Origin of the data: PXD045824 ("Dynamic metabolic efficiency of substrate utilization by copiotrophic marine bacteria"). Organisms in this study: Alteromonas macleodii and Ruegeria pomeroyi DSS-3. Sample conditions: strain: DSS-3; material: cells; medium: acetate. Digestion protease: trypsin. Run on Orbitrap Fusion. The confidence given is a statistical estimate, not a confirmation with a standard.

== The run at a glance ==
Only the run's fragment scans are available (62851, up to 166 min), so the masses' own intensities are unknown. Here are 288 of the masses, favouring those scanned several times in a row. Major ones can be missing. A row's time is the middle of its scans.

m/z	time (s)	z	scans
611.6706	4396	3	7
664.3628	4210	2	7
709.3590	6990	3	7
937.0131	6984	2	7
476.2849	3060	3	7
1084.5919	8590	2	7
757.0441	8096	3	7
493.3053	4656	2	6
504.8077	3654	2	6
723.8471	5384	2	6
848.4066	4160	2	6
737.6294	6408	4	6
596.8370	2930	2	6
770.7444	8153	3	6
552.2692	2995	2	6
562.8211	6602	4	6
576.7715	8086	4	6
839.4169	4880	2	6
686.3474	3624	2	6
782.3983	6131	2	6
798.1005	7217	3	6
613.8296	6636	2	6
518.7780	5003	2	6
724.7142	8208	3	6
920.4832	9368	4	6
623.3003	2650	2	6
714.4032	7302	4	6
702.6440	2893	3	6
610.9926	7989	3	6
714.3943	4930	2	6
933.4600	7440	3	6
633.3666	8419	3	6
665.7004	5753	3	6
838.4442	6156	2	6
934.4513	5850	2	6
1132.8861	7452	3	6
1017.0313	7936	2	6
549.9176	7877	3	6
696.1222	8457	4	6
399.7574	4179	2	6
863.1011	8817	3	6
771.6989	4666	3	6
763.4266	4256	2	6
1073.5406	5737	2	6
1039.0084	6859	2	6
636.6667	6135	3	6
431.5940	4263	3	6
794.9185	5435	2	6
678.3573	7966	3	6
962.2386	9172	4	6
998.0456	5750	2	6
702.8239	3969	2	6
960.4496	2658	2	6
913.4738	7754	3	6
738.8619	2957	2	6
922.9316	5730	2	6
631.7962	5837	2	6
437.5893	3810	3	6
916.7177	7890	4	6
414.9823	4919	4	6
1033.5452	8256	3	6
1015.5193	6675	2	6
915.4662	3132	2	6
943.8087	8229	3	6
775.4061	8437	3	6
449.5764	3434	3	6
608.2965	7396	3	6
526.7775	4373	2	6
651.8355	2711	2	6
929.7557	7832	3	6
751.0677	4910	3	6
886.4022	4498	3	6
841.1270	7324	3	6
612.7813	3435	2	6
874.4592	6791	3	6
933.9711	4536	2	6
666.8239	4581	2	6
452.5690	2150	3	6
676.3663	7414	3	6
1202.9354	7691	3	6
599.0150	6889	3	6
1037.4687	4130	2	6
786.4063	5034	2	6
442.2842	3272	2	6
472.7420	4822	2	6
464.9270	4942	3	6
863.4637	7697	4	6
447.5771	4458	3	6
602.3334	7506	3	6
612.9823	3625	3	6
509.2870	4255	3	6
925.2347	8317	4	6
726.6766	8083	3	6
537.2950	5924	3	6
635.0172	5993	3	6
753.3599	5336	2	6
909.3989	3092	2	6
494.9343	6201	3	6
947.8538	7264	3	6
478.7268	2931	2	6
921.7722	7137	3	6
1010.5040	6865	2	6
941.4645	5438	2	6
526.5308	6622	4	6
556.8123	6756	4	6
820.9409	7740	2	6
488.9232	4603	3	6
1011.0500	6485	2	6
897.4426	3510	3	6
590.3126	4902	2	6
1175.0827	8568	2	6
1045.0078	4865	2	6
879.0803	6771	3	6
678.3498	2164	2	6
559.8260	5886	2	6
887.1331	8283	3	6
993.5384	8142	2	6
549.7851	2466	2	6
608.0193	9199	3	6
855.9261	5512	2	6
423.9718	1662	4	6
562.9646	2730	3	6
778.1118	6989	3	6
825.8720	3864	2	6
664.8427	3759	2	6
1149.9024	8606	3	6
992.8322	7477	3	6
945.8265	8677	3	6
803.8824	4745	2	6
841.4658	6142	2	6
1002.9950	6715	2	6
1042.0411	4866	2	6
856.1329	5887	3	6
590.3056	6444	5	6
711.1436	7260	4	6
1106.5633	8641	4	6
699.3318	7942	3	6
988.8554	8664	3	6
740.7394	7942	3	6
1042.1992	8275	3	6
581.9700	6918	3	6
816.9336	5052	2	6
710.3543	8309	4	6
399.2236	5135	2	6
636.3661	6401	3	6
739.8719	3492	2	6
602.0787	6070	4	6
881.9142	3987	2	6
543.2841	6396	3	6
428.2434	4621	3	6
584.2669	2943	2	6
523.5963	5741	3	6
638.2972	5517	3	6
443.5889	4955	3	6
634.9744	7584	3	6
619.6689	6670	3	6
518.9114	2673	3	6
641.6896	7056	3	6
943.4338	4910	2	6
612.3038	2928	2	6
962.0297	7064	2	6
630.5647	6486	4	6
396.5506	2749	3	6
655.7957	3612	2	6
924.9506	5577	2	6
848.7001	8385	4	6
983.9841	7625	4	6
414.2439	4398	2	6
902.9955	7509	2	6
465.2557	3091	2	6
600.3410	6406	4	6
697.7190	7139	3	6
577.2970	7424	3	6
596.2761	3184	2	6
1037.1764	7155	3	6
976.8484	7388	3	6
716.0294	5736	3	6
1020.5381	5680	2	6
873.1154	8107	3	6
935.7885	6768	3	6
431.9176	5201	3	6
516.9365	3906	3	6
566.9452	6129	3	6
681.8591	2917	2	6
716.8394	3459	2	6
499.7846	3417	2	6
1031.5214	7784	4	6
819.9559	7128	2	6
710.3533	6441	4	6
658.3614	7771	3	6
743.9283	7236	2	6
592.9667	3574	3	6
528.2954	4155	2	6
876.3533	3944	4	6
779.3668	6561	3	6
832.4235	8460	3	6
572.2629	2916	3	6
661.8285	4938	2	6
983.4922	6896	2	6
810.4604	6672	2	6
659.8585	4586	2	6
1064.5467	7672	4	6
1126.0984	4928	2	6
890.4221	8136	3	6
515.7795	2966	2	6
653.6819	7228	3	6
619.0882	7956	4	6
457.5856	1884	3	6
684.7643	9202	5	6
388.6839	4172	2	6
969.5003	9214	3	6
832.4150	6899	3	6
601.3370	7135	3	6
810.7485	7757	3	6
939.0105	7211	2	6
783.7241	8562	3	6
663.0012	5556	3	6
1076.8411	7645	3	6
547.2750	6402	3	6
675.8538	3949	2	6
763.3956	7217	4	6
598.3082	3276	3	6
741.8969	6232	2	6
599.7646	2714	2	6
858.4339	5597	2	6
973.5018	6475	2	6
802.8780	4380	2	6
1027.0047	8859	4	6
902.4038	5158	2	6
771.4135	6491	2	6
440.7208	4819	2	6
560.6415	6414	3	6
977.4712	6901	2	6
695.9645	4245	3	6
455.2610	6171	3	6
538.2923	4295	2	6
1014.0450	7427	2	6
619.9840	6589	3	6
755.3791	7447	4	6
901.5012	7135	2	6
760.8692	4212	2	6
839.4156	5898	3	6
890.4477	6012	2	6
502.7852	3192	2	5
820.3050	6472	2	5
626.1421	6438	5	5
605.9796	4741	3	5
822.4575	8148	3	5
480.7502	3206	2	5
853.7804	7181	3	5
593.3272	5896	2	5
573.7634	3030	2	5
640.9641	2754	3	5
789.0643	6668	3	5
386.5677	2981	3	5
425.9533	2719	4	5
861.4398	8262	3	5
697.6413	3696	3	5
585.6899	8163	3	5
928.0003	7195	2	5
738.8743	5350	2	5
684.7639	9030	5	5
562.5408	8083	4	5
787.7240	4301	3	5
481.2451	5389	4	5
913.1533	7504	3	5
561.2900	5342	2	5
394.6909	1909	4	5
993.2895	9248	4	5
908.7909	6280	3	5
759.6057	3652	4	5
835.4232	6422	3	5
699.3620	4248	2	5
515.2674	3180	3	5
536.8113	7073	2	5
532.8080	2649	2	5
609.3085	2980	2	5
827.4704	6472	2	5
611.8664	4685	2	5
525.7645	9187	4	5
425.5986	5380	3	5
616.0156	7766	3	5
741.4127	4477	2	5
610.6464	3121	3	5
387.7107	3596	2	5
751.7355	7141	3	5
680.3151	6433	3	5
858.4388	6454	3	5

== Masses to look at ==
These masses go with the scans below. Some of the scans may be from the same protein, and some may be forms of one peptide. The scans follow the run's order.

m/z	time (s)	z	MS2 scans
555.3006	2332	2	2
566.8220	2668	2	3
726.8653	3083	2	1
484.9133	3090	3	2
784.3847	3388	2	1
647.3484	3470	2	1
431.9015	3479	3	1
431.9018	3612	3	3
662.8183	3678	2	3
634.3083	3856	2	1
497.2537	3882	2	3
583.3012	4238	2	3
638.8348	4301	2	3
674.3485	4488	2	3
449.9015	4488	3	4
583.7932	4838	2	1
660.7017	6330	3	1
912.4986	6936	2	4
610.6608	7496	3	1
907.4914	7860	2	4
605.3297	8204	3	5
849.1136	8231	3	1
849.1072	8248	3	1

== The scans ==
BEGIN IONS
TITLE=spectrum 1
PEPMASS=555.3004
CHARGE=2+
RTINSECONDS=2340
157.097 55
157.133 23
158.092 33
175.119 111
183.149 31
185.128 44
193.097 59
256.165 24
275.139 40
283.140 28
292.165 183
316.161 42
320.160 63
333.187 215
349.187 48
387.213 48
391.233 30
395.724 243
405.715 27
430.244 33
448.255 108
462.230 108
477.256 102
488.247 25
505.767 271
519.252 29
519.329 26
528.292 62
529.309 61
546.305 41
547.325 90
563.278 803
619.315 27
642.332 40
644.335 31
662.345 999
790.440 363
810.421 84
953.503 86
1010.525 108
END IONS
Explained peaks: 175.119 = y(1) +R | 333.187 = y(3) +GT | 462.230 = y(4) +E | 563.278 = y(5) +T | 662.345 = y(6) +V | 790.440 = y(7) +K | 395.724 = y(7)++ | 953.503 = y(8) +Y | 477.256 = y(8)++ | 1010.525 = y(9) +G | 505.767 = y(9)++ | 157.097 = b(2) +VG | 320.160 = b(3) +Y | 448.255 = b(4) +K | 547.325 = b(5) +V | 158.092 = y(1)-NH3 | 316.161 = y(3)-NH3 | 644.335 = y(6)-H2O | 387.213 = y(7)-NH3++ | 430.244 = b(4)-H2O | 529.309 = b(5)-H2O | 292.165 = a(3) | 519.329 = a(5) | 349.187 = internal GYK | 391.233 = internal YKV
Match: VGYKVTEGTR
Confidence in the match: firm, 99%
Source protein: Large ribosomal subunit protein bL19 (rplS, Q5LNE8)

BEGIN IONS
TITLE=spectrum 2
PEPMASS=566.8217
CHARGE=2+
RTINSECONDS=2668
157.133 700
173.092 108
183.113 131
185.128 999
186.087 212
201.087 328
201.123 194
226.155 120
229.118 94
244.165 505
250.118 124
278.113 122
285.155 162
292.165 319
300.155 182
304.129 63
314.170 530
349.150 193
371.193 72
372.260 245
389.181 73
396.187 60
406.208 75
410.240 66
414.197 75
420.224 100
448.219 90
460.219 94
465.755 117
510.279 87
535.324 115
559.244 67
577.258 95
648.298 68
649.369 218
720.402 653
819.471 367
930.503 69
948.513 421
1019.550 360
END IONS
Explained peaks: 244.165 = y(2) +PK | 372.260 = y(3) +K | 535.324 = y(4) +Y | 649.369 = y(5) +N | 720.402 = y(6) +A | 819.471 = y(7) +V | 410.240 = y(7)++ | 948.513 = y(8) +E | 1019.550 = y(9) +A | 510.279 = y(9)++ | 185.128 = b(2) +IA | 314.170 = b(3) +E | 226.155 = y(2)-H2O | 930.503 = y(8)-H2O | 465.755 = y(8)-H2O++ | 157.133 = a(2) | 173.092 = internal AE-CO | 186.087 = internal AN | 201.087 = internal AE | 201.123 = internal EV-CO | 229.118 = internal EV | 250.118 = internal NY-CO | 278.113 = internal NY | 285.155 = internal VAN | 292.165 = internal YK | 300.155 = internal AEV | 349.150 = internal ANY | 371.193 = internal AEVA | 406.208 = internal NYK | 414.197 = internal EVAN | 448.219 = internal VANY
Match: IAEVANYKPK
Confidence in the match: firm, 99%
Source protein: Large ribosomal subunit protein bL19 (rplS, Q5LNE8)

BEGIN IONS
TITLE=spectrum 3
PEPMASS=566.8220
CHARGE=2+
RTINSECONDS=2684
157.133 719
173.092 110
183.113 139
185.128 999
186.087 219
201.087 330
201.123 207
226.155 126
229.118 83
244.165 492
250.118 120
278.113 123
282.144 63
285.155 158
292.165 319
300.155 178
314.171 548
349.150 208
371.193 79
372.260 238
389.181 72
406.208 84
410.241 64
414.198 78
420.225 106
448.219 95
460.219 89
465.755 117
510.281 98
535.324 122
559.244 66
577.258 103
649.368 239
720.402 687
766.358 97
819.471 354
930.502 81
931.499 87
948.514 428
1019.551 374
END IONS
The same precursor as scan 2 and at about the same time. Recurring here: that scan's y(4), y(5), y(6), y(7), y(7)++, y(8), y(9) and y(9)++.
Explained peaks: 244.165 = y(2) +PK | 372.260 = y(3) +K | 535.324 = y(4) +Y | 649.368 = y(5) +N | 720.402 = y(6) +A | 819.471 = y(7) +V | 410.241 = y(7)++ | 948.514 = y(8) +E | 1019.551 = y(9) +A | 510.281 = y(9)++ | 185.128 = b(2) +IA | 314.171 = b(3) +E | 226.155 = y(2)-H2O | 930.502 = y(8)-H2O | 465.755 = y(8)-H2O++ | 157.133 = a(2) | 173.092 = internal AE-CO | 186.087 = internal AN | 201.087 = internal AE | 201.123 = internal EV-CO | 229.118 = internal EV | 250.118 = internal NY-CO | 278.113 = internal NY | 282.144 = internal AEV-H2O | 285.155 = internal VAN | 292.165 = internal YK | 300.155 = internal AEV | 349.150 = internal ANY | 371.193 = internal AEVA | 406.208 = internal NYK | 414.198 = internal EVAN | 448.219 = internal VANY | 931.499 = y(8)-H2O iso1
Match: IAEVANYKPK
Confidence in the match: firm, 99%
Source protein: Large ribosomal subunit protein bL19 (rplS, Q5LNE8)

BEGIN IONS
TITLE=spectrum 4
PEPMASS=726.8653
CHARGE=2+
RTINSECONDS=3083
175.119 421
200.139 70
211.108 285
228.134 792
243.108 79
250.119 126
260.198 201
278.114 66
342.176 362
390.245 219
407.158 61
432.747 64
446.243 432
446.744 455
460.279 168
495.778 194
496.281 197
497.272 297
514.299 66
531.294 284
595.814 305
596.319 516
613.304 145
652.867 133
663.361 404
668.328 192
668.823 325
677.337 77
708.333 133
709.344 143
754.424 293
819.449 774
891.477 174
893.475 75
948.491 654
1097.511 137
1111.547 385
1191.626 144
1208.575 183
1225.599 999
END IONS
Explained peaks: 390.245 = y(3) +SRK | 663.361 = y(5) +C(cam)I | 819.449 = y(7) +GV | 948.491 = y(8) +E | 1111.547 = y(9) +Y | 1225.599 = y(10) +N | 613.304 = y(10)++ | 677.337 = y(11)++ +Q | 228.134 = b(2) +VQ | 342.176 = b(3) +N | 1208.575 = y(10)-NH3 | 668.328 = y(11)-H2O++ | 668.823 = y(11)-NH3++ | 211.108 = b(2)-NH3 | 200.139 = a(2) | 243.108 = internal QN | 250.119 = internal NY-CO | 278.114 = internal NY | 407.158 = internal NYE
Match: VQNYEGVC(cam)ISRK
Confidence in the match: firm, 99%
Source protein: Large ribosomal subunit protein bL19 (rplS, Q5LNE8)

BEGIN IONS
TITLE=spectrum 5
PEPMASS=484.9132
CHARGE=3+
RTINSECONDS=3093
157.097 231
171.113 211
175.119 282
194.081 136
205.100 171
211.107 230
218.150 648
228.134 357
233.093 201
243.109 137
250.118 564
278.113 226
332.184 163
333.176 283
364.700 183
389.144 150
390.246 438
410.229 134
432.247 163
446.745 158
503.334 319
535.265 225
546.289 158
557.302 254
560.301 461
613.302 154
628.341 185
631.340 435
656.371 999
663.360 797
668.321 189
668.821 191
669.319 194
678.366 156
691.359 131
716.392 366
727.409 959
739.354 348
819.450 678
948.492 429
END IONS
Same neutral mass as scan 4, at another charge and at about the same time. Recurring here: that scan's b(2), y(3), y(5), y(7), y(8) and y(10)++.
Explained peaks: 390.246 = y(3) +SRK | 503.334 = y(4) +I | 663.360 = y(5) +C(cam) | 332.184 = y(5)++ | 819.450 = y(7) +GV | 410.229 = y(7)++ | 948.492 = y(8) +E | 613.302 = y(10)++ +NY | 228.134 = b(2) +VQ | 668.321 = y(11)-H2O++ | 668.821 = y(11)-NH3++ | 211.107 = b(2)-NH3 | 669.319 = y(11)-NH3++ iso1
Match: VQNYEGVC(cam)ISRK
Confidence in the match: firm, 99%
Source protein: Large ribosomal subunit protein bL19 (rplS, Q5LNE8)

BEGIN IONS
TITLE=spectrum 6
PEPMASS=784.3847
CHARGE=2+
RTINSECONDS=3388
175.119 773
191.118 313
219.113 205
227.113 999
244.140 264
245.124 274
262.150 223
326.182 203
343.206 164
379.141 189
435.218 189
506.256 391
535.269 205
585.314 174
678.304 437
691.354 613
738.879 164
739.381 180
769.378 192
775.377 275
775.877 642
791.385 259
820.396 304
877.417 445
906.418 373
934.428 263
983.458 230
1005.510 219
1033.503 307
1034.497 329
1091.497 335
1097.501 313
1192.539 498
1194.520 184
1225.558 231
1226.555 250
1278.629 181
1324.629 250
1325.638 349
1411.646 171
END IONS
Explained peaks: 175.119 = y(1) +R | 262.150 = y(2) +S | 535.269 = y(4) +C(cam)I | 691.354 = y(6) +GV | 820.396 = y(7) +E | 983.458 = y(8) +Y | 1097.501 = y(9) +N | 1225.558 = y(10) +Q | 1324.629 = y(11) +V | 244.140 = b(2) +SR | 343.206 = b(3) +V | 585.314 = b(5) +QN | 877.417 = b(7) +YE | 934.428 = b(8) +G | 1033.503 = b(9) +V | 245.124 = y(2)-NH3 | 227.113 = b(2)-NH3 | 326.182 = b(3)-NH3 | 1005.510 = a(9) | 775.377 = parent-H2O++ | 775.877 = parent-NH3++ | 1034.497 = b(9) iso1 | 1226.555 = y(10) iso1 | 1325.638 = y(11) iso1
Match: SRVQNYEGVC(cam)ISR
Confidence in the match: firm, 99%
Source protein: Large ribosomal subunit protein bL19 (rplS, Q5LNE8)

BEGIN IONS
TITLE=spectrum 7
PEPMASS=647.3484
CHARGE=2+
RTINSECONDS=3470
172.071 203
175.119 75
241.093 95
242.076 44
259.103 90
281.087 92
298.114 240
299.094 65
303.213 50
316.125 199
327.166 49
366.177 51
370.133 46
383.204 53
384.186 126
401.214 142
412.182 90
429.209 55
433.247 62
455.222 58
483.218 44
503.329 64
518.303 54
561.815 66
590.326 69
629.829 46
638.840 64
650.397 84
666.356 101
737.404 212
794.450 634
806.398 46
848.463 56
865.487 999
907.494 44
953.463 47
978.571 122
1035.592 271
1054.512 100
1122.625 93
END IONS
Explained peaks: 303.213 = y(2) +RK | 503.329 = y(4) +TV | 650.397 = y(5) +F | 794.450 = y(7) +GS | 865.487 = y(8) +A | 433.247 = y(8)++ | 978.571 = y(9) +I | 1035.592 = y(10) +G | 518.303 = y(10)++ | 1122.625 = y(11) +S | 561.815 = y(11)++ | 590.326 = y(12)++ +G | 172.071 = b(2) +NG | 259.103 = b(3) +S | 316.125 = b(4) +G | 429.209 = b(5) +I | 848.463 = y(8)-NH3 | 241.093 = b(3)-H2O | 242.076 = b(3)-NH3 | 298.114 = b(4)-H2O | 299.094 = b(4)-NH3 | 412.182 = b(5)-NH3 | 483.218 = b(6)-NH3 | 401.214 = a(5) | 638.840 = parent-NH3++
Match: NGSGIAGSFTVRK
Confidence in the match: firm, 99%
Source protein: Large ribosomal subunit protein bL19 (rplS, Q5LNE8)

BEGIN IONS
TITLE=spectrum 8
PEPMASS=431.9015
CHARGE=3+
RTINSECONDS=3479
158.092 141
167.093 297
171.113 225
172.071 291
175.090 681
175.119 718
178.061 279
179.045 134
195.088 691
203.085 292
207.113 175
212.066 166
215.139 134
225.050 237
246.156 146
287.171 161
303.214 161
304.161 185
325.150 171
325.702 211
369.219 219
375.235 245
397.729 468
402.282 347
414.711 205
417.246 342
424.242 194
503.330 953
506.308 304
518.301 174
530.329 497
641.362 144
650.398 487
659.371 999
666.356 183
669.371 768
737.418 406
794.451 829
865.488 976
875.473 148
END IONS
Same neutral mass as scan 7, in a different charge state and at about the same time. Recurring here: scan 7's b(2), y(2), y(4), y(5), y(7), y(8) and y(10)++.
Explained peaks: 303.214 = y(2) +RK | 402.282 = y(3) +V | 503.330 = y(4) +T | 650.398 = y(5) +F | 325.702 = y(5)++ | 369.219 = y(6)++ +S | 794.451 = y(7) +G | 397.729 = y(7)++ | 865.488 = y(8) +A | 518.301 = y(10)++ +GI | 172.071 = b(2) +NG | 424.242 = y(8)-H2O++
Match: NGSGIAGSFTVRK
Confidence in the match: firm, 99%
Source protein: Large ribosomal subunit protein bL19 (rplS, Q5LNE8)

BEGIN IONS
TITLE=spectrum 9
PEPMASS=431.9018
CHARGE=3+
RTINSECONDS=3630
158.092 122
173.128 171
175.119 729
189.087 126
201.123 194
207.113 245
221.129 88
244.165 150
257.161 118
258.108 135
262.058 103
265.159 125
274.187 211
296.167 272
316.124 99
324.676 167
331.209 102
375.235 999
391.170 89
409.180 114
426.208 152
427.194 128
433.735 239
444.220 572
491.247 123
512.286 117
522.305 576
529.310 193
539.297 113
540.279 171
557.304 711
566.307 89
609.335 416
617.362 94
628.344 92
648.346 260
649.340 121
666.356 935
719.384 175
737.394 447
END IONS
Explained peaks: 175.119 = y(1) +R | 274.187 = y(2) +V | 375.235 = y(3) +T | 522.305 = y(4) +F | 609.335 = y(5) +S | 666.356 = y(6) +G | 737.394 = y(7) +A | 444.220 = b(5) | 557.304 = b(6) +I | 628.344 = b(7) +A | 158.092 = y(1)-NH3 | 257.161 = y(2)-NH3 | 296.167 = y(5)-H2O++ | 648.346 = y(6)-H2O | 324.676 = y(6)-H2O++ | 719.384 = y(7)-H2O | 426.208 = b(5)-H2O | 427.194 = b(5)-NH3 | 539.297 = b(6)-H2O | 540.279 = b(6)-NH3 | 529.310 = a(6) | 173.128 = internal TV-CO | 201.123 = internal TV | 316.124 = internal NGSG
Match: KNGSGIAGSFTVR
Confidence in the match: firm, 99%
Source protein: Large ribosomal subunit protein bL19 (rplS, Q5LNE8)

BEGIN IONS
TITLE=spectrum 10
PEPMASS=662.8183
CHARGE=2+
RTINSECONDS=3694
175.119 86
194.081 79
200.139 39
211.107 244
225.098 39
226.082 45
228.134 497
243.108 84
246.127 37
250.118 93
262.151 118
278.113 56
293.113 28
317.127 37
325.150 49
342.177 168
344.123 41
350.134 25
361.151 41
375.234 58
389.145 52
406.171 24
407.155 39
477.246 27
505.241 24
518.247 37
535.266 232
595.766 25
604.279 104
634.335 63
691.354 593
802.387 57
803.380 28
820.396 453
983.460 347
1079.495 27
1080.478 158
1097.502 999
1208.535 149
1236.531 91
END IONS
Compared with scan 4, this peptide measures about 128.09 Da lighter. Shared peaks include scan 4's b(2) and b(3). Moved by the same mass: scan 4's y(3) to 262.151 (y(2) here), y(5) to 535.266 (y(4) here), y(7) to 691.354 (y(6) here), y(8) to 820.396 (y(7) here), y(9) to 983.460 (y(8) here).
Explained peaks: 175.119 = y(1) +R | 262.151 = y(2) +S | 375.234 = y(3) +I | 535.266 = y(4) +C(cam) | 634.335 = y(5) +V | 691.354 = y(6) +G | 820.396 = y(7) +E | 983.460 = y(8) +Y | 1097.502 = y(9) +N | 228.134 = b(2) +VQ | 342.177 = b(3) +N | 505.241 = b(4) +Y | 802.387 = y(7)-H2O | 1079.495 = y(9)-H2O | 1080.478 = y(9)-NH3 | 1208.535 = y(10)-NH3 | 604.279 = y(10)-H2O++ | 211.107 = b(2)-NH3 | 325.150 = b(3)-NH3 | 200.139 = a(2) | 477.246 = a(4) | 243.108 = internal QN | 250.118 = internal NY-CO | 278.113 = internal NY | 293.113 = internal YE | 317.127 = internal GVC(cam) | 350.134 = internal YEG | 361.151 = internal C(cam)IS | 389.145 = internal NYE-H2O | 406.171 = internal QNY | 407.155 = internal NYE
Match: VQNYEGVC(cam)ISR
Confidence in the match: firm, 99%
Source protein: Large ribosomal subunit protein bL19 (rplS, Q5LNE8)

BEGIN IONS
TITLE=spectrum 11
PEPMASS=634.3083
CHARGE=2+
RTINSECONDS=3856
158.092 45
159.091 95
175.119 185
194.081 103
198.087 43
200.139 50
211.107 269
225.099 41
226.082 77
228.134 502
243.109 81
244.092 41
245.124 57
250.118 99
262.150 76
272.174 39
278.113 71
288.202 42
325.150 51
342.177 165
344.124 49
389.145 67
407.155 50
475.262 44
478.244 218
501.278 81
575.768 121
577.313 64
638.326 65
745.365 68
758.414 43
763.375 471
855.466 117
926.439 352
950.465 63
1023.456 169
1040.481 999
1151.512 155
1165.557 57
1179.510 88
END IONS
Compared with scan 10, this peptide measures about 57.02 Da lighter. The peaks in common include that scan's b(2), b(3), y(1) and y(2). Shifted by that mass: that scan's y(4) to 478.244, y(5) to 577.313, y(7) to 763.375, y(8) to 926.439, y(9) to 1040.481.
Explained peaks: 175.119 = y(1) +R | 262.150 = y(2) +S | 478.244 = y(4) +CI | 577.313 = y(5) +V | 763.375 = y(7) +EG | 926.439 = y(8) +Y | 1040.481 = y(9) +N | 228.134 = b(2) +VQ | 342.177 = b(3) +N | 158.092 = y(1)-NH3 | 245.124 = y(2)-NH3 | 745.365 = y(7)-H2O | 1023.456 = y(9)-NH3 | 1151.512 = y(10)-NH3 | 575.768 = y(10)-H2O++ | 211.107 = b(2)-NH3 | 325.150 = b(3)-NH3 | 200.139 = a(2) | 243.109 = internal QN | 250.118 = internal NY-CO | 278.113 = internal NY | 389.145 = internal EGVC | 407.155 = internal NYE
Match: VQNYEGVCISR
Confidence in the match: firm, 99%
Source protein: Large ribosomal subunit protein bL19 (rplS, Q5LNE8)

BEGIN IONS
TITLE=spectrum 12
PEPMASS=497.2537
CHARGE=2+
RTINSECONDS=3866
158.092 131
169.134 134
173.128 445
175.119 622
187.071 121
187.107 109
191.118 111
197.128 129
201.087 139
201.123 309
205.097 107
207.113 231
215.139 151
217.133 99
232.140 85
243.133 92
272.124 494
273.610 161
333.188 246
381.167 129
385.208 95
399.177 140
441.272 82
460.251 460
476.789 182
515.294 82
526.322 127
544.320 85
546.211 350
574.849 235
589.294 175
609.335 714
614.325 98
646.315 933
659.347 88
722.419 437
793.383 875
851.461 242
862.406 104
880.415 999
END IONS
Explained peaks: 175.119 = y(1) +R | 460.251 = y(4) +GVE | 589.294 = y(5) +E | 646.315 = y(6) +G | 793.383 = y(7) +F | 880.415 = y(8) +S | 201.123 = b(2) +IS | 158.092 = y(1)-NH3 | 862.406 = y(8)-H2O | 173.128 = a(2) | 187.071 = internal GE | 205.097 = internal FG
Match: ISFGEGVER
Confidence in the match: firm, 99%
Source protein: Large ribosomal subunit protein bL19 (rplS, Q5LNE8)

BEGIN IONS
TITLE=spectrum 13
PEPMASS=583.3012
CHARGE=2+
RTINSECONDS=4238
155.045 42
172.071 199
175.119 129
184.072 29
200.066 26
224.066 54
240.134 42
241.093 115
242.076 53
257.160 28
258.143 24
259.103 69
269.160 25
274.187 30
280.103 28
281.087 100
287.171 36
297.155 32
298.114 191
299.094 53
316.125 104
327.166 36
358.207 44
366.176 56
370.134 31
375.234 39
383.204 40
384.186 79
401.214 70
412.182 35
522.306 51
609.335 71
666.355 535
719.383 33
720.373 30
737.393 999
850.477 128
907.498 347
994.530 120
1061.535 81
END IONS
Relative to scan 7, the neutral mass is about 128.09 Da lighter. Recurring here: that scan's b(2), b(3) and b(4). Moved by the same mass: scan 7's y(2) to 175.119 (y(1) here), y(4) to 375.234 (y(3) here), y(5) to 522.306 (y(4) here), y(7) to 666.355 (y(6) here), y(8) to 737.393 (y(7) here).
Explained peaks: 175.119 = y(1) +R | 274.187 = y(2) +V | 375.234 = y(3) +T | 522.306 = y(4) +F | 609.335 = y(5) +S | 666.355 = y(6) +G | 737.393 = y(7) +A | 850.477 = y(8) +I | 907.498 = y(9) +G | 994.530 = y(10) +S | 172.071 = b(2) +NG | 259.103 = b(3) +S | 316.125 = b(4) +G | 257.160 = y(2)-NH3 | 358.207 = y(3)-NH3 | 719.383 = y(7)-H2O | 720.373 = y(7)-NH3 | 155.045 = b(2)-NH3 | 241.093 = b(3)-H2O | 242.076 = b(3)-NH3 | 298.114 = b(4)-H2O | 299.094 = b(4)-NH3 | 412.182 = b(5)-NH3 | 240.134 = internal SGI-H2O | 258.143 = internal SGI
Match: NGSGIAGSFTVR
Confidence in the match: firm, 99%
Source protein: Large ribosomal subunit protein bL19 (rplS, Q5LNE8)

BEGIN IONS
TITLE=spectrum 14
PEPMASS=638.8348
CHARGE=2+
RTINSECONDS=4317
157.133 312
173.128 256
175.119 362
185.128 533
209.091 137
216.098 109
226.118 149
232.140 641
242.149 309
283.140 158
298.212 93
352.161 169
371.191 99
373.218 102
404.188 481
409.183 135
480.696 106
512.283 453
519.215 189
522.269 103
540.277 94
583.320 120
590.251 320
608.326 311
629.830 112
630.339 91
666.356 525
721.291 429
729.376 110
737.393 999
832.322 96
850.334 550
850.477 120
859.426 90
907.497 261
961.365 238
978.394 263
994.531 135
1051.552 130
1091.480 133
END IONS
Explained peaks: -
Match: unassigned

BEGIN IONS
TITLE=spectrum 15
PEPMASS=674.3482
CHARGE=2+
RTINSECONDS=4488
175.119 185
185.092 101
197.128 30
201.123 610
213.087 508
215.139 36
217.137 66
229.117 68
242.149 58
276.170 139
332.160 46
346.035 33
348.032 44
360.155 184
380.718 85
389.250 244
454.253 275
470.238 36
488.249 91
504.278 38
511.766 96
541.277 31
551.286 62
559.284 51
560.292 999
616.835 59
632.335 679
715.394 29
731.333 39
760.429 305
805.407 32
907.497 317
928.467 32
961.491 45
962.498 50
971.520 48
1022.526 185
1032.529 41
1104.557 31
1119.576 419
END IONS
Explained peaks: 175.119 = y(1) +R | 389.250 = y(3) +TI | 504.278 = y(4) +D | 632.335 = y(6) +AG | 760.429 = y(7) +K | 380.718 = y(7)++ | 907.497 = y(8) +F | 454.253 = y(8)++ | 1022.526 = y(9) +D | 511.766 = y(9)++ | 1119.576 = y(10) +P | 560.292 = y(10)++ | 616.835 = y(11)++ +I | 229.117 = b(2) +DI | 551.286 = y(10)-H2O++ | 201.123 = a(2) | 185.092 = internal PD-CO | 197.128 = internal TI-H2O | 213.087 = internal PD | 215.139 = internal TI | 276.170 = internal FK | 360.155 = internal PDF | 488.249 = internal PDFK | 559.284 = internal PDFKA
Match: DIPDFKAGDTIR
Confidence in the match: firm, 99%
Source protein: Large ribosomal subunit protein bL19 (rplS, Q5LNE8)

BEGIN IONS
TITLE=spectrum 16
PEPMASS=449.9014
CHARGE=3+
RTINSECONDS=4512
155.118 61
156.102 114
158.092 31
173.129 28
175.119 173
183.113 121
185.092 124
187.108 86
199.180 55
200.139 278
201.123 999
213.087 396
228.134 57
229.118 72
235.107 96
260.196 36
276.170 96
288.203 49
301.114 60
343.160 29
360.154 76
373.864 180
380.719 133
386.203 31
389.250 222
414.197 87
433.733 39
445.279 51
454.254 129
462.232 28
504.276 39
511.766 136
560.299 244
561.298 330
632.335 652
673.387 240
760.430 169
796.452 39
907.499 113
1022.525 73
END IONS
The same neutral mass as scan 15, in a different charge state and at about the same time. The peaks in common include that scan's y(4), y(6), y(7), y(7)++, y(8), y(8)++, y(9) and y(9)++.
Explained peaks: 175.119 = y(1) +R | 288.203 = y(2) +I | 389.250 = y(3) +T | 504.276 = y(4) +D | 561.298 = y(5) +G | 632.335 = y(6) +A | 760.430 = y(7) +K | 380.719 = y(7)++ | 907.499 = y(8) +F | 454.254 = y(8)++ | 1022.525 = y(9) +D | 511.766 = y(9)++ | 373.864 = y(10)+++ +P | 229.118 = b(2) +DI | 158.092 = y(1)-NH3 | 414.197 = b(8)-NH3++ | 201.123 = a(2) | 185.092 = internal PD-CO | 200.139 = internal KA | 213.087 = internal PD | 276.170 = internal FK | 360.154 = internal PDF | 462.232 = internal DFKA
Match: DIPDFKAGDTIR
Confidence in the match: firm, 99%
Source protein: Large ribosomal subunit protein bL19 (rplS, Q5LNE8)

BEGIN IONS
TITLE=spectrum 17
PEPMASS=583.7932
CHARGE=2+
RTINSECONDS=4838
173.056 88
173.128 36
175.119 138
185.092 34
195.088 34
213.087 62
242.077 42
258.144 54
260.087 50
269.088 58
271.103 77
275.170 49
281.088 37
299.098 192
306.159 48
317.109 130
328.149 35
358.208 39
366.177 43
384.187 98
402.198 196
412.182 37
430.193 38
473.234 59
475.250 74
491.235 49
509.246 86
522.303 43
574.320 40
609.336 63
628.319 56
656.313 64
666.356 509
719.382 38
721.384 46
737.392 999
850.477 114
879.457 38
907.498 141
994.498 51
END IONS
Compared with scan 13, the neutral mass is about 0.98 Da heavier. Recurring here: scan 13's y(1), y(4), y(5), y(6), y(7), y(8) and y(9). Moved by the same mass: that scan's b(2) to 173.056, b(3) to 260.087, b(4) to 317.109.
Explained peaks: 175.119 = y(1) +R | 522.303 = y(4) +FTV | 609.336 = y(5) +S | 666.356 = y(6) +G | 737.392 = y(7) +A | 850.477 = y(8) +I | 907.498 = y(9) +G | 173.056 = b(2) +N(deam)G | 260.087 = b(3) +S | 317.109 = b(4) +G | 430.193 = b(5) +I | 358.208 = y(3)-NH3 | 719.382 = y(7)-H2O | 242.077 = b(3)-H2O | 299.098 = b(4)-H2O | 412.182 = b(5)-H2O | 402.198 = a(5) | 258.144 = internal SGI
Match: N(deam)GSGIAGSFTVR
Confidence in the match: firm, 98%
Source protein: Large ribosomal subunit protein bL19 (rplS, Q5LNE8)

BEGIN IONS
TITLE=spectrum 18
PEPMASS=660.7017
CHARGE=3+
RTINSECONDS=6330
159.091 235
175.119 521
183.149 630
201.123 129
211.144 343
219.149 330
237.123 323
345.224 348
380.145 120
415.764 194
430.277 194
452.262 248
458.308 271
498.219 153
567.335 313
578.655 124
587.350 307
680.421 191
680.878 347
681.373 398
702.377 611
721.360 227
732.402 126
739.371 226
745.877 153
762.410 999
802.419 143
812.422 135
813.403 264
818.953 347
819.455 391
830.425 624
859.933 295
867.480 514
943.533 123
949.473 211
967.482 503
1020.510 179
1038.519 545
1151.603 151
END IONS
Explained peaks: 175.119 = y(1) +R | 415.764 = y(7)++ | 680.878 = y(12)++ | 762.410 = y(13)++ +Y | 818.953 = y(14)++ +L | 867.480 = y(15)++ +P | 578.655 = y(15)+++ | 219.149 = a(2) | 819.455 = y(14)++ iso1
Match: VFPLYSTNIDSITVVRR
Confidence in the match: good, 90%
Source protein: Large ribosomal subunit protein bL19 (rplS, Q5LNE8)

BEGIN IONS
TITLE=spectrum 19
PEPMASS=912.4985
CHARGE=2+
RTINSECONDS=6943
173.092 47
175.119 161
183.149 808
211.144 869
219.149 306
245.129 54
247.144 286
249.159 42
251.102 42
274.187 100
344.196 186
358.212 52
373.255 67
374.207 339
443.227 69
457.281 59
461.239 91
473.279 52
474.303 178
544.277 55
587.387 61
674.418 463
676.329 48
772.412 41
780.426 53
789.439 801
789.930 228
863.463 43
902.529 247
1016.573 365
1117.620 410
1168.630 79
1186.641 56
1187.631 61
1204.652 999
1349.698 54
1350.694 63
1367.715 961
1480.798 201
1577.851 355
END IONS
Explained peaks: 175.119 = y(1) +R | 274.187 = y(2) +V | 373.255 = y(3) +V | 474.303 = y(4) +T | 587.387 = y(5) +I | 674.418 = y(6) +S | 789.439 = y(7) +D | 902.529 = y(8) +I | 1016.573 = y(9) +N | 1117.620 = y(10) +T | 1204.652 = y(11) +S | 1367.715 = y(12) +Y | 1480.798 = y(13) +L | 1577.851 = y(14) +P | 247.144 = b(2) +VF | 344.196 = b(3) +P | 457.281 = b(4) +L | 1350.694 = b(12) | 772.412 = y(7)-NH3 | 1186.641 = y(11)-H2O | 1187.631 = y(11)-NH3 | 1349.698 = y(12)-H2O | 780.426 = y(14)-H2O++ | 219.149 = a(2) | 183.149 = internal PL-CO | 211.144 = internal PL | 245.129 = internal FP | 251.102 = internal YS | 358.212 = internal FPL | 374.207 = internal PLY | 461.239 = internal PLYS | 676.329 = internal PLYSTN
Match: VFPLYSTNIDSITVVR
Confidence in the match: firm, 99%
Source protein: Large ribosomal subunit protein bL19 (rplS, Q5LNE8)

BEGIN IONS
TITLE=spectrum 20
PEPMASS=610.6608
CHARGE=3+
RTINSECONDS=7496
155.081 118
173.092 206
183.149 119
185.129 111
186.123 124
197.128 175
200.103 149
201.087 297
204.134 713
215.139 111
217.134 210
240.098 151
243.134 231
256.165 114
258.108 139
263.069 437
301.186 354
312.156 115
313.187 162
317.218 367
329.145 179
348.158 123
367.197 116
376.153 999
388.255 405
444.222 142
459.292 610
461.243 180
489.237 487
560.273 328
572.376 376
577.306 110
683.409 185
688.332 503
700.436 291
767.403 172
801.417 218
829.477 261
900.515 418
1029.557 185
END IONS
Explained peaks: 204.134 = y(2) +GK | 317.218 = y(3) +L | 388.255 = y(4) +A | 459.292 = y(5) +A | 572.376 = y(6) +I | 700.436 = y(7) +Q | 829.477 = y(8) +E | 900.515 = y(9) +A | 1029.557 = y(10) +E | 263.069 = b(2) +M(ox)D | 376.153 = b(3) +L | 489.237 = b(4) +I | 560.273 = b(5) +A | 688.332 = b(6) +Q | 801.417 = b(7) +L | 186.123 = y(2)-H2O | 683.409 = y(7)-NH3 | 312.156 = b(3)-CH4SO | 348.158 = a(3) | 461.243 = a(4) | 173.092 = internal EA-CO | 185.129 = internal IA | 200.103 = internal AQ | 201.087 = internal EA | 215.139 = internal LE-CO | 240.098 = internal EQ-H2O | 243.134 = internal LE | 256.165 = internal IAA | 258.108 = internal EQ | 313.187 = internal IAQ | 329.145 = internal AEQ
Match: M(ox)DLIAQLEAEQIAALGK
Confidence in the match: firm, 99%
Source protein: Large ribosomal subunit protein bL19 (rplS, Q5LNE8)

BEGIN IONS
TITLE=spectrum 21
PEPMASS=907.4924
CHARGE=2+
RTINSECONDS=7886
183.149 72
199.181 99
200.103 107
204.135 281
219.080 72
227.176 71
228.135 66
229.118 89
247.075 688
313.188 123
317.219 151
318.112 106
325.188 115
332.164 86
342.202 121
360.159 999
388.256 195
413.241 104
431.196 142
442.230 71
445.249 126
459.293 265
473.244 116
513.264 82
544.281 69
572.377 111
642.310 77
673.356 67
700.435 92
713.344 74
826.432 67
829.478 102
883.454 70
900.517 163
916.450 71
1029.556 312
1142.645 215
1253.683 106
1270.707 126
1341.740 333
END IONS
Compared with scan 20, this peptide measures about 15.99 Da lighter. Shared peaks include that scan's y(3), y(4), y(5), y(6), y(7), y(8), y(9) and y(10). Moved by the same mass: scan 20's b(2) to 247.075, b(3) to 360.159, b(4) to 473.244, b(5) to 544.281.
Explained peaks: 204.135 = y(2) +GK | 317.219 = y(3) +L | 388.256 = y(4) +A | 459.293 = y(5) +A | 572.377 = y(6) +I | 700.435 = y(7) +Q | 829.478 = y(8) +E | 900.517 = y(9) +A | 1029.556 = y(10) +E | 1142.645 = y(11) +L | 1270.707 = y(12) +Q | 1341.740 = y(13) +A | 247.075 = b(2) +MD | 360.159 = b(3) +L | 473.244 = b(4) +I | 544.281 = b(5) +A | 1253.683 = y(12)-NH3 | 219.080 = a(2) | 332.164 = a(3) | 445.249 = a(4) | 199.181 = internal LI-CO | 200.103 = internal AQ | 227.176 = internal LI | 229.118 = internal DL | 313.188 = internal IAQ | 342.202 = internal DLI | 413.241 = internal DLIA | 442.230 = internal AQLE
Match: MDLIAQLEAEQIAALGK
Confidence in the match: firm, 99%
Source protein: Large ribosomal subunit protein bL19 (rplS, Q5LNE8)

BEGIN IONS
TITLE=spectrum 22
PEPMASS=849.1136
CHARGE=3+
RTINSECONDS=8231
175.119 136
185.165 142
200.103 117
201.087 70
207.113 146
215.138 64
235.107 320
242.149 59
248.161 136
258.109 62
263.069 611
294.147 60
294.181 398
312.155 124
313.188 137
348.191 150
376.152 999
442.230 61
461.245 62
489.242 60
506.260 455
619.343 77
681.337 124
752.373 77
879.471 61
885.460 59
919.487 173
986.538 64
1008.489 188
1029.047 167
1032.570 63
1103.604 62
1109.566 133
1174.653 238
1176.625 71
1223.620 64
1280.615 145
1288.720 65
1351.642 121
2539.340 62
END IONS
Compared with scan 20, the neutral mass is about 715.36 Da heavier. Shared peaks include that scan's b(2), b(3) and b(4). Moved by the same mass: that scan's y(2) to 919.487 (y(8) here), y(3) to 1032.570 (y(9) here), y(4) to 1103.604 (y(10) here), y(5) to 1174.653 (y(11) here).
Explained peaks: 294.181 = y(2) +FK | 506.260 = y(4) +PD | 619.343 = y(5) +I | 919.487 = y(8) +GKD | 1032.570 = y(9) +L | 1103.604 = y(10) +A | 1174.653 = y(11) +A | 1029.047 = y(19)++ | 263.069 = b(2) +M(ox)D | 376.152 = b(3) +L | 489.242 = b(4) +I | 312.155 = b(3)-CH4SO | 461.245 = a(4) | 200.103 = internal AQ | 201.087 = internal EA | 242.149 = internal QL | 258.109 = internal EQ | 313.188 = internal IAQ | 442.230 = internal AQLE
Match: M(ox)DLIAQLEAEQIAALGKDIPDFK
Confidence in the match: good, 90%
Source protein: Large ribosomal subunit protein bL19 (rplS, Q5LNE8)

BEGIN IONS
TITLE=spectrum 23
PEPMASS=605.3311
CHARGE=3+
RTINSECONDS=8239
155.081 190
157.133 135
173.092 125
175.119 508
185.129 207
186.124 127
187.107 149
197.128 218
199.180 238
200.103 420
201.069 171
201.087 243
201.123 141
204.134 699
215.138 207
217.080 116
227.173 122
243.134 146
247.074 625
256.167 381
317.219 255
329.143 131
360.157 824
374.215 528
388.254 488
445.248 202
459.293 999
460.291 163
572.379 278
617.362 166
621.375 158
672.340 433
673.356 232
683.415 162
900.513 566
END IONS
Same neutral mass as scan 21, at another charge, but 6 min later. Recurring here: scan 21's b(2), b(3), y(2), y(3), y(4), y(5), y(6) and y(9).
Explained peaks: 204.134 = y(2) +GK | 317.219 = y(3) +L | 388.254 = y(4) +A | 459.293 = y(5) +A | 572.379 = y(6) +I | 900.513 = y(9) +AEQ | 247.074 = b(2) +MD | 360.157 = b(3) +L | 672.340 = b(6) +IAQ | 186.124 = y(2)-H2O | 187.107 = y(2)-NH3 | 683.415 = y(7)-NH3 | 157.133 = internal IA-CO | 173.092 = internal EA-CO | 185.129 = internal IA | 199.180 = internal LI-CO | 200.103 = internal AQ | 201.087 = internal EA | 215.138 = internal LE-CO | 227.173 = internal LI | 243.134 = internal LE | 256.167 = internal IAA | 329.143 = internal AEQ
Match: MDLIAQLEAEQIAALGK
Confidence in the match: firm, 99%
Source protein: Large ribosomal subunit protein bL19 (rplS, Q5LNE8)

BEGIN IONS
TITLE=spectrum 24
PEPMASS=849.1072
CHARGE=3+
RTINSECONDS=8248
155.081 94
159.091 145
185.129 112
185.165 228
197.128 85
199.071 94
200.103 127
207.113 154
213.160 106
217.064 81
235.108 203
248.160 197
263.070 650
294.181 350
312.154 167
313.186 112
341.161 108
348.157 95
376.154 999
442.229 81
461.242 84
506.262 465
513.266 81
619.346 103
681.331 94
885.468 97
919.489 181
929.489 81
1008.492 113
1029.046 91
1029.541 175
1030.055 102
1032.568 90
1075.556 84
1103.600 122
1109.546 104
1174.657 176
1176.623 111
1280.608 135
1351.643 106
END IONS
Same precursor as scan 22 and at about the same time. Shared peaks include that scan's y(2), y(4), y(5), y(8), y(9), y(10), y(11) and y(19)++.
Explained peaks: 294.181 = y(2) +FK | 506.262 = y(4) +PD | 619.346 = y(5) +I | 919.489 = y(8) +GKD | 1032.568 = y(9) +L | 1103.600 = y(10) +A | 1174.657 = y(11) +A | 1029.046 = y(19)++ | 263.070 = b(2) +M(ox)D | 376.154 = b(3) +L | 199.071 = b(2)-CH4SO | 312.154 = b(3)-CH4SO | 348.157 = a(3) | 185.129 = internal IA | 200.103 = internal AQ | 313.186 = internal IAQ | 442.229 = internal AQLE | 1029.541 = y(19)++ iso1
Match: M(ox)DLIAQLEAEQIAALGKDIPDFK
Confidence in the match: firm, 99%
Source protein: Large ribosomal subunit protein bL19 (rplS, Q5LNE8)

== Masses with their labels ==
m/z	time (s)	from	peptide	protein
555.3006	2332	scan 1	VGYKVTEGTR	rplS
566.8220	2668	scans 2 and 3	IAEVANYKPK	rplS
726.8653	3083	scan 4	VQNYEGVC(cam)ISRK	rplS
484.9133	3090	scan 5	VQNYEGVC(cam)ISRK	rplS
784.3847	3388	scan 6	SRVQNYEGVC(cam)ISR	rplS
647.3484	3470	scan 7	NGSGIAGSFTVRK	rplS
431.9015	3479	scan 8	NGSGIAGSFTVRK	rplS
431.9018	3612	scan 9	KNGSGIAGSFTVR	rplS
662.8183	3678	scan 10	VQNYEGVC(cam)ISR	rplS
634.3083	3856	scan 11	VQNYEGVCISR	rplS
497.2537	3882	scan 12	ISFGEGVER	rplS
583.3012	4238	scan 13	NGSGIAGSFTVR	rplS
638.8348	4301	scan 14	unknown	-
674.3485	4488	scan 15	DIPDFKAGDTIR	rplS
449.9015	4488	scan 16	DIPDFKAGDTIR	rplS
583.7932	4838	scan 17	N(deam)GSGIAGSFTVR	rplS
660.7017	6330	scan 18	VFPLYSTNIDSITVVRR	rplS
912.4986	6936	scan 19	VFPLYSTNIDSITVVR	rplS
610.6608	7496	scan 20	M(ox)DLIAQLEAEQIAALGK	rplS
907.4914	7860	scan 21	MDLIAQLEAEQIAALGK	rplS
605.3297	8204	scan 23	MDLIAQLEAEQIAALGK	rplS
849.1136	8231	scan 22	M(ox)DLIAQLEAEQIAALGKDIPDFK	rplS
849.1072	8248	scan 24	M(ox)DLIAQLEAEQIAALGKDIPDFK	rplS

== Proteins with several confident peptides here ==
- Scans 1, 2, 3, 4, 5, 6, 7, 8, 9, 10, 11, 12, 13, 15, 16, 17, 18, 19, 20, 21, 22, 23 and 24: 14 peptides of Large ribosomal subunit protein bL19 (rplS, Q5LNE8). These scans cover residues 1-92 and 113-122 of its 127 residues.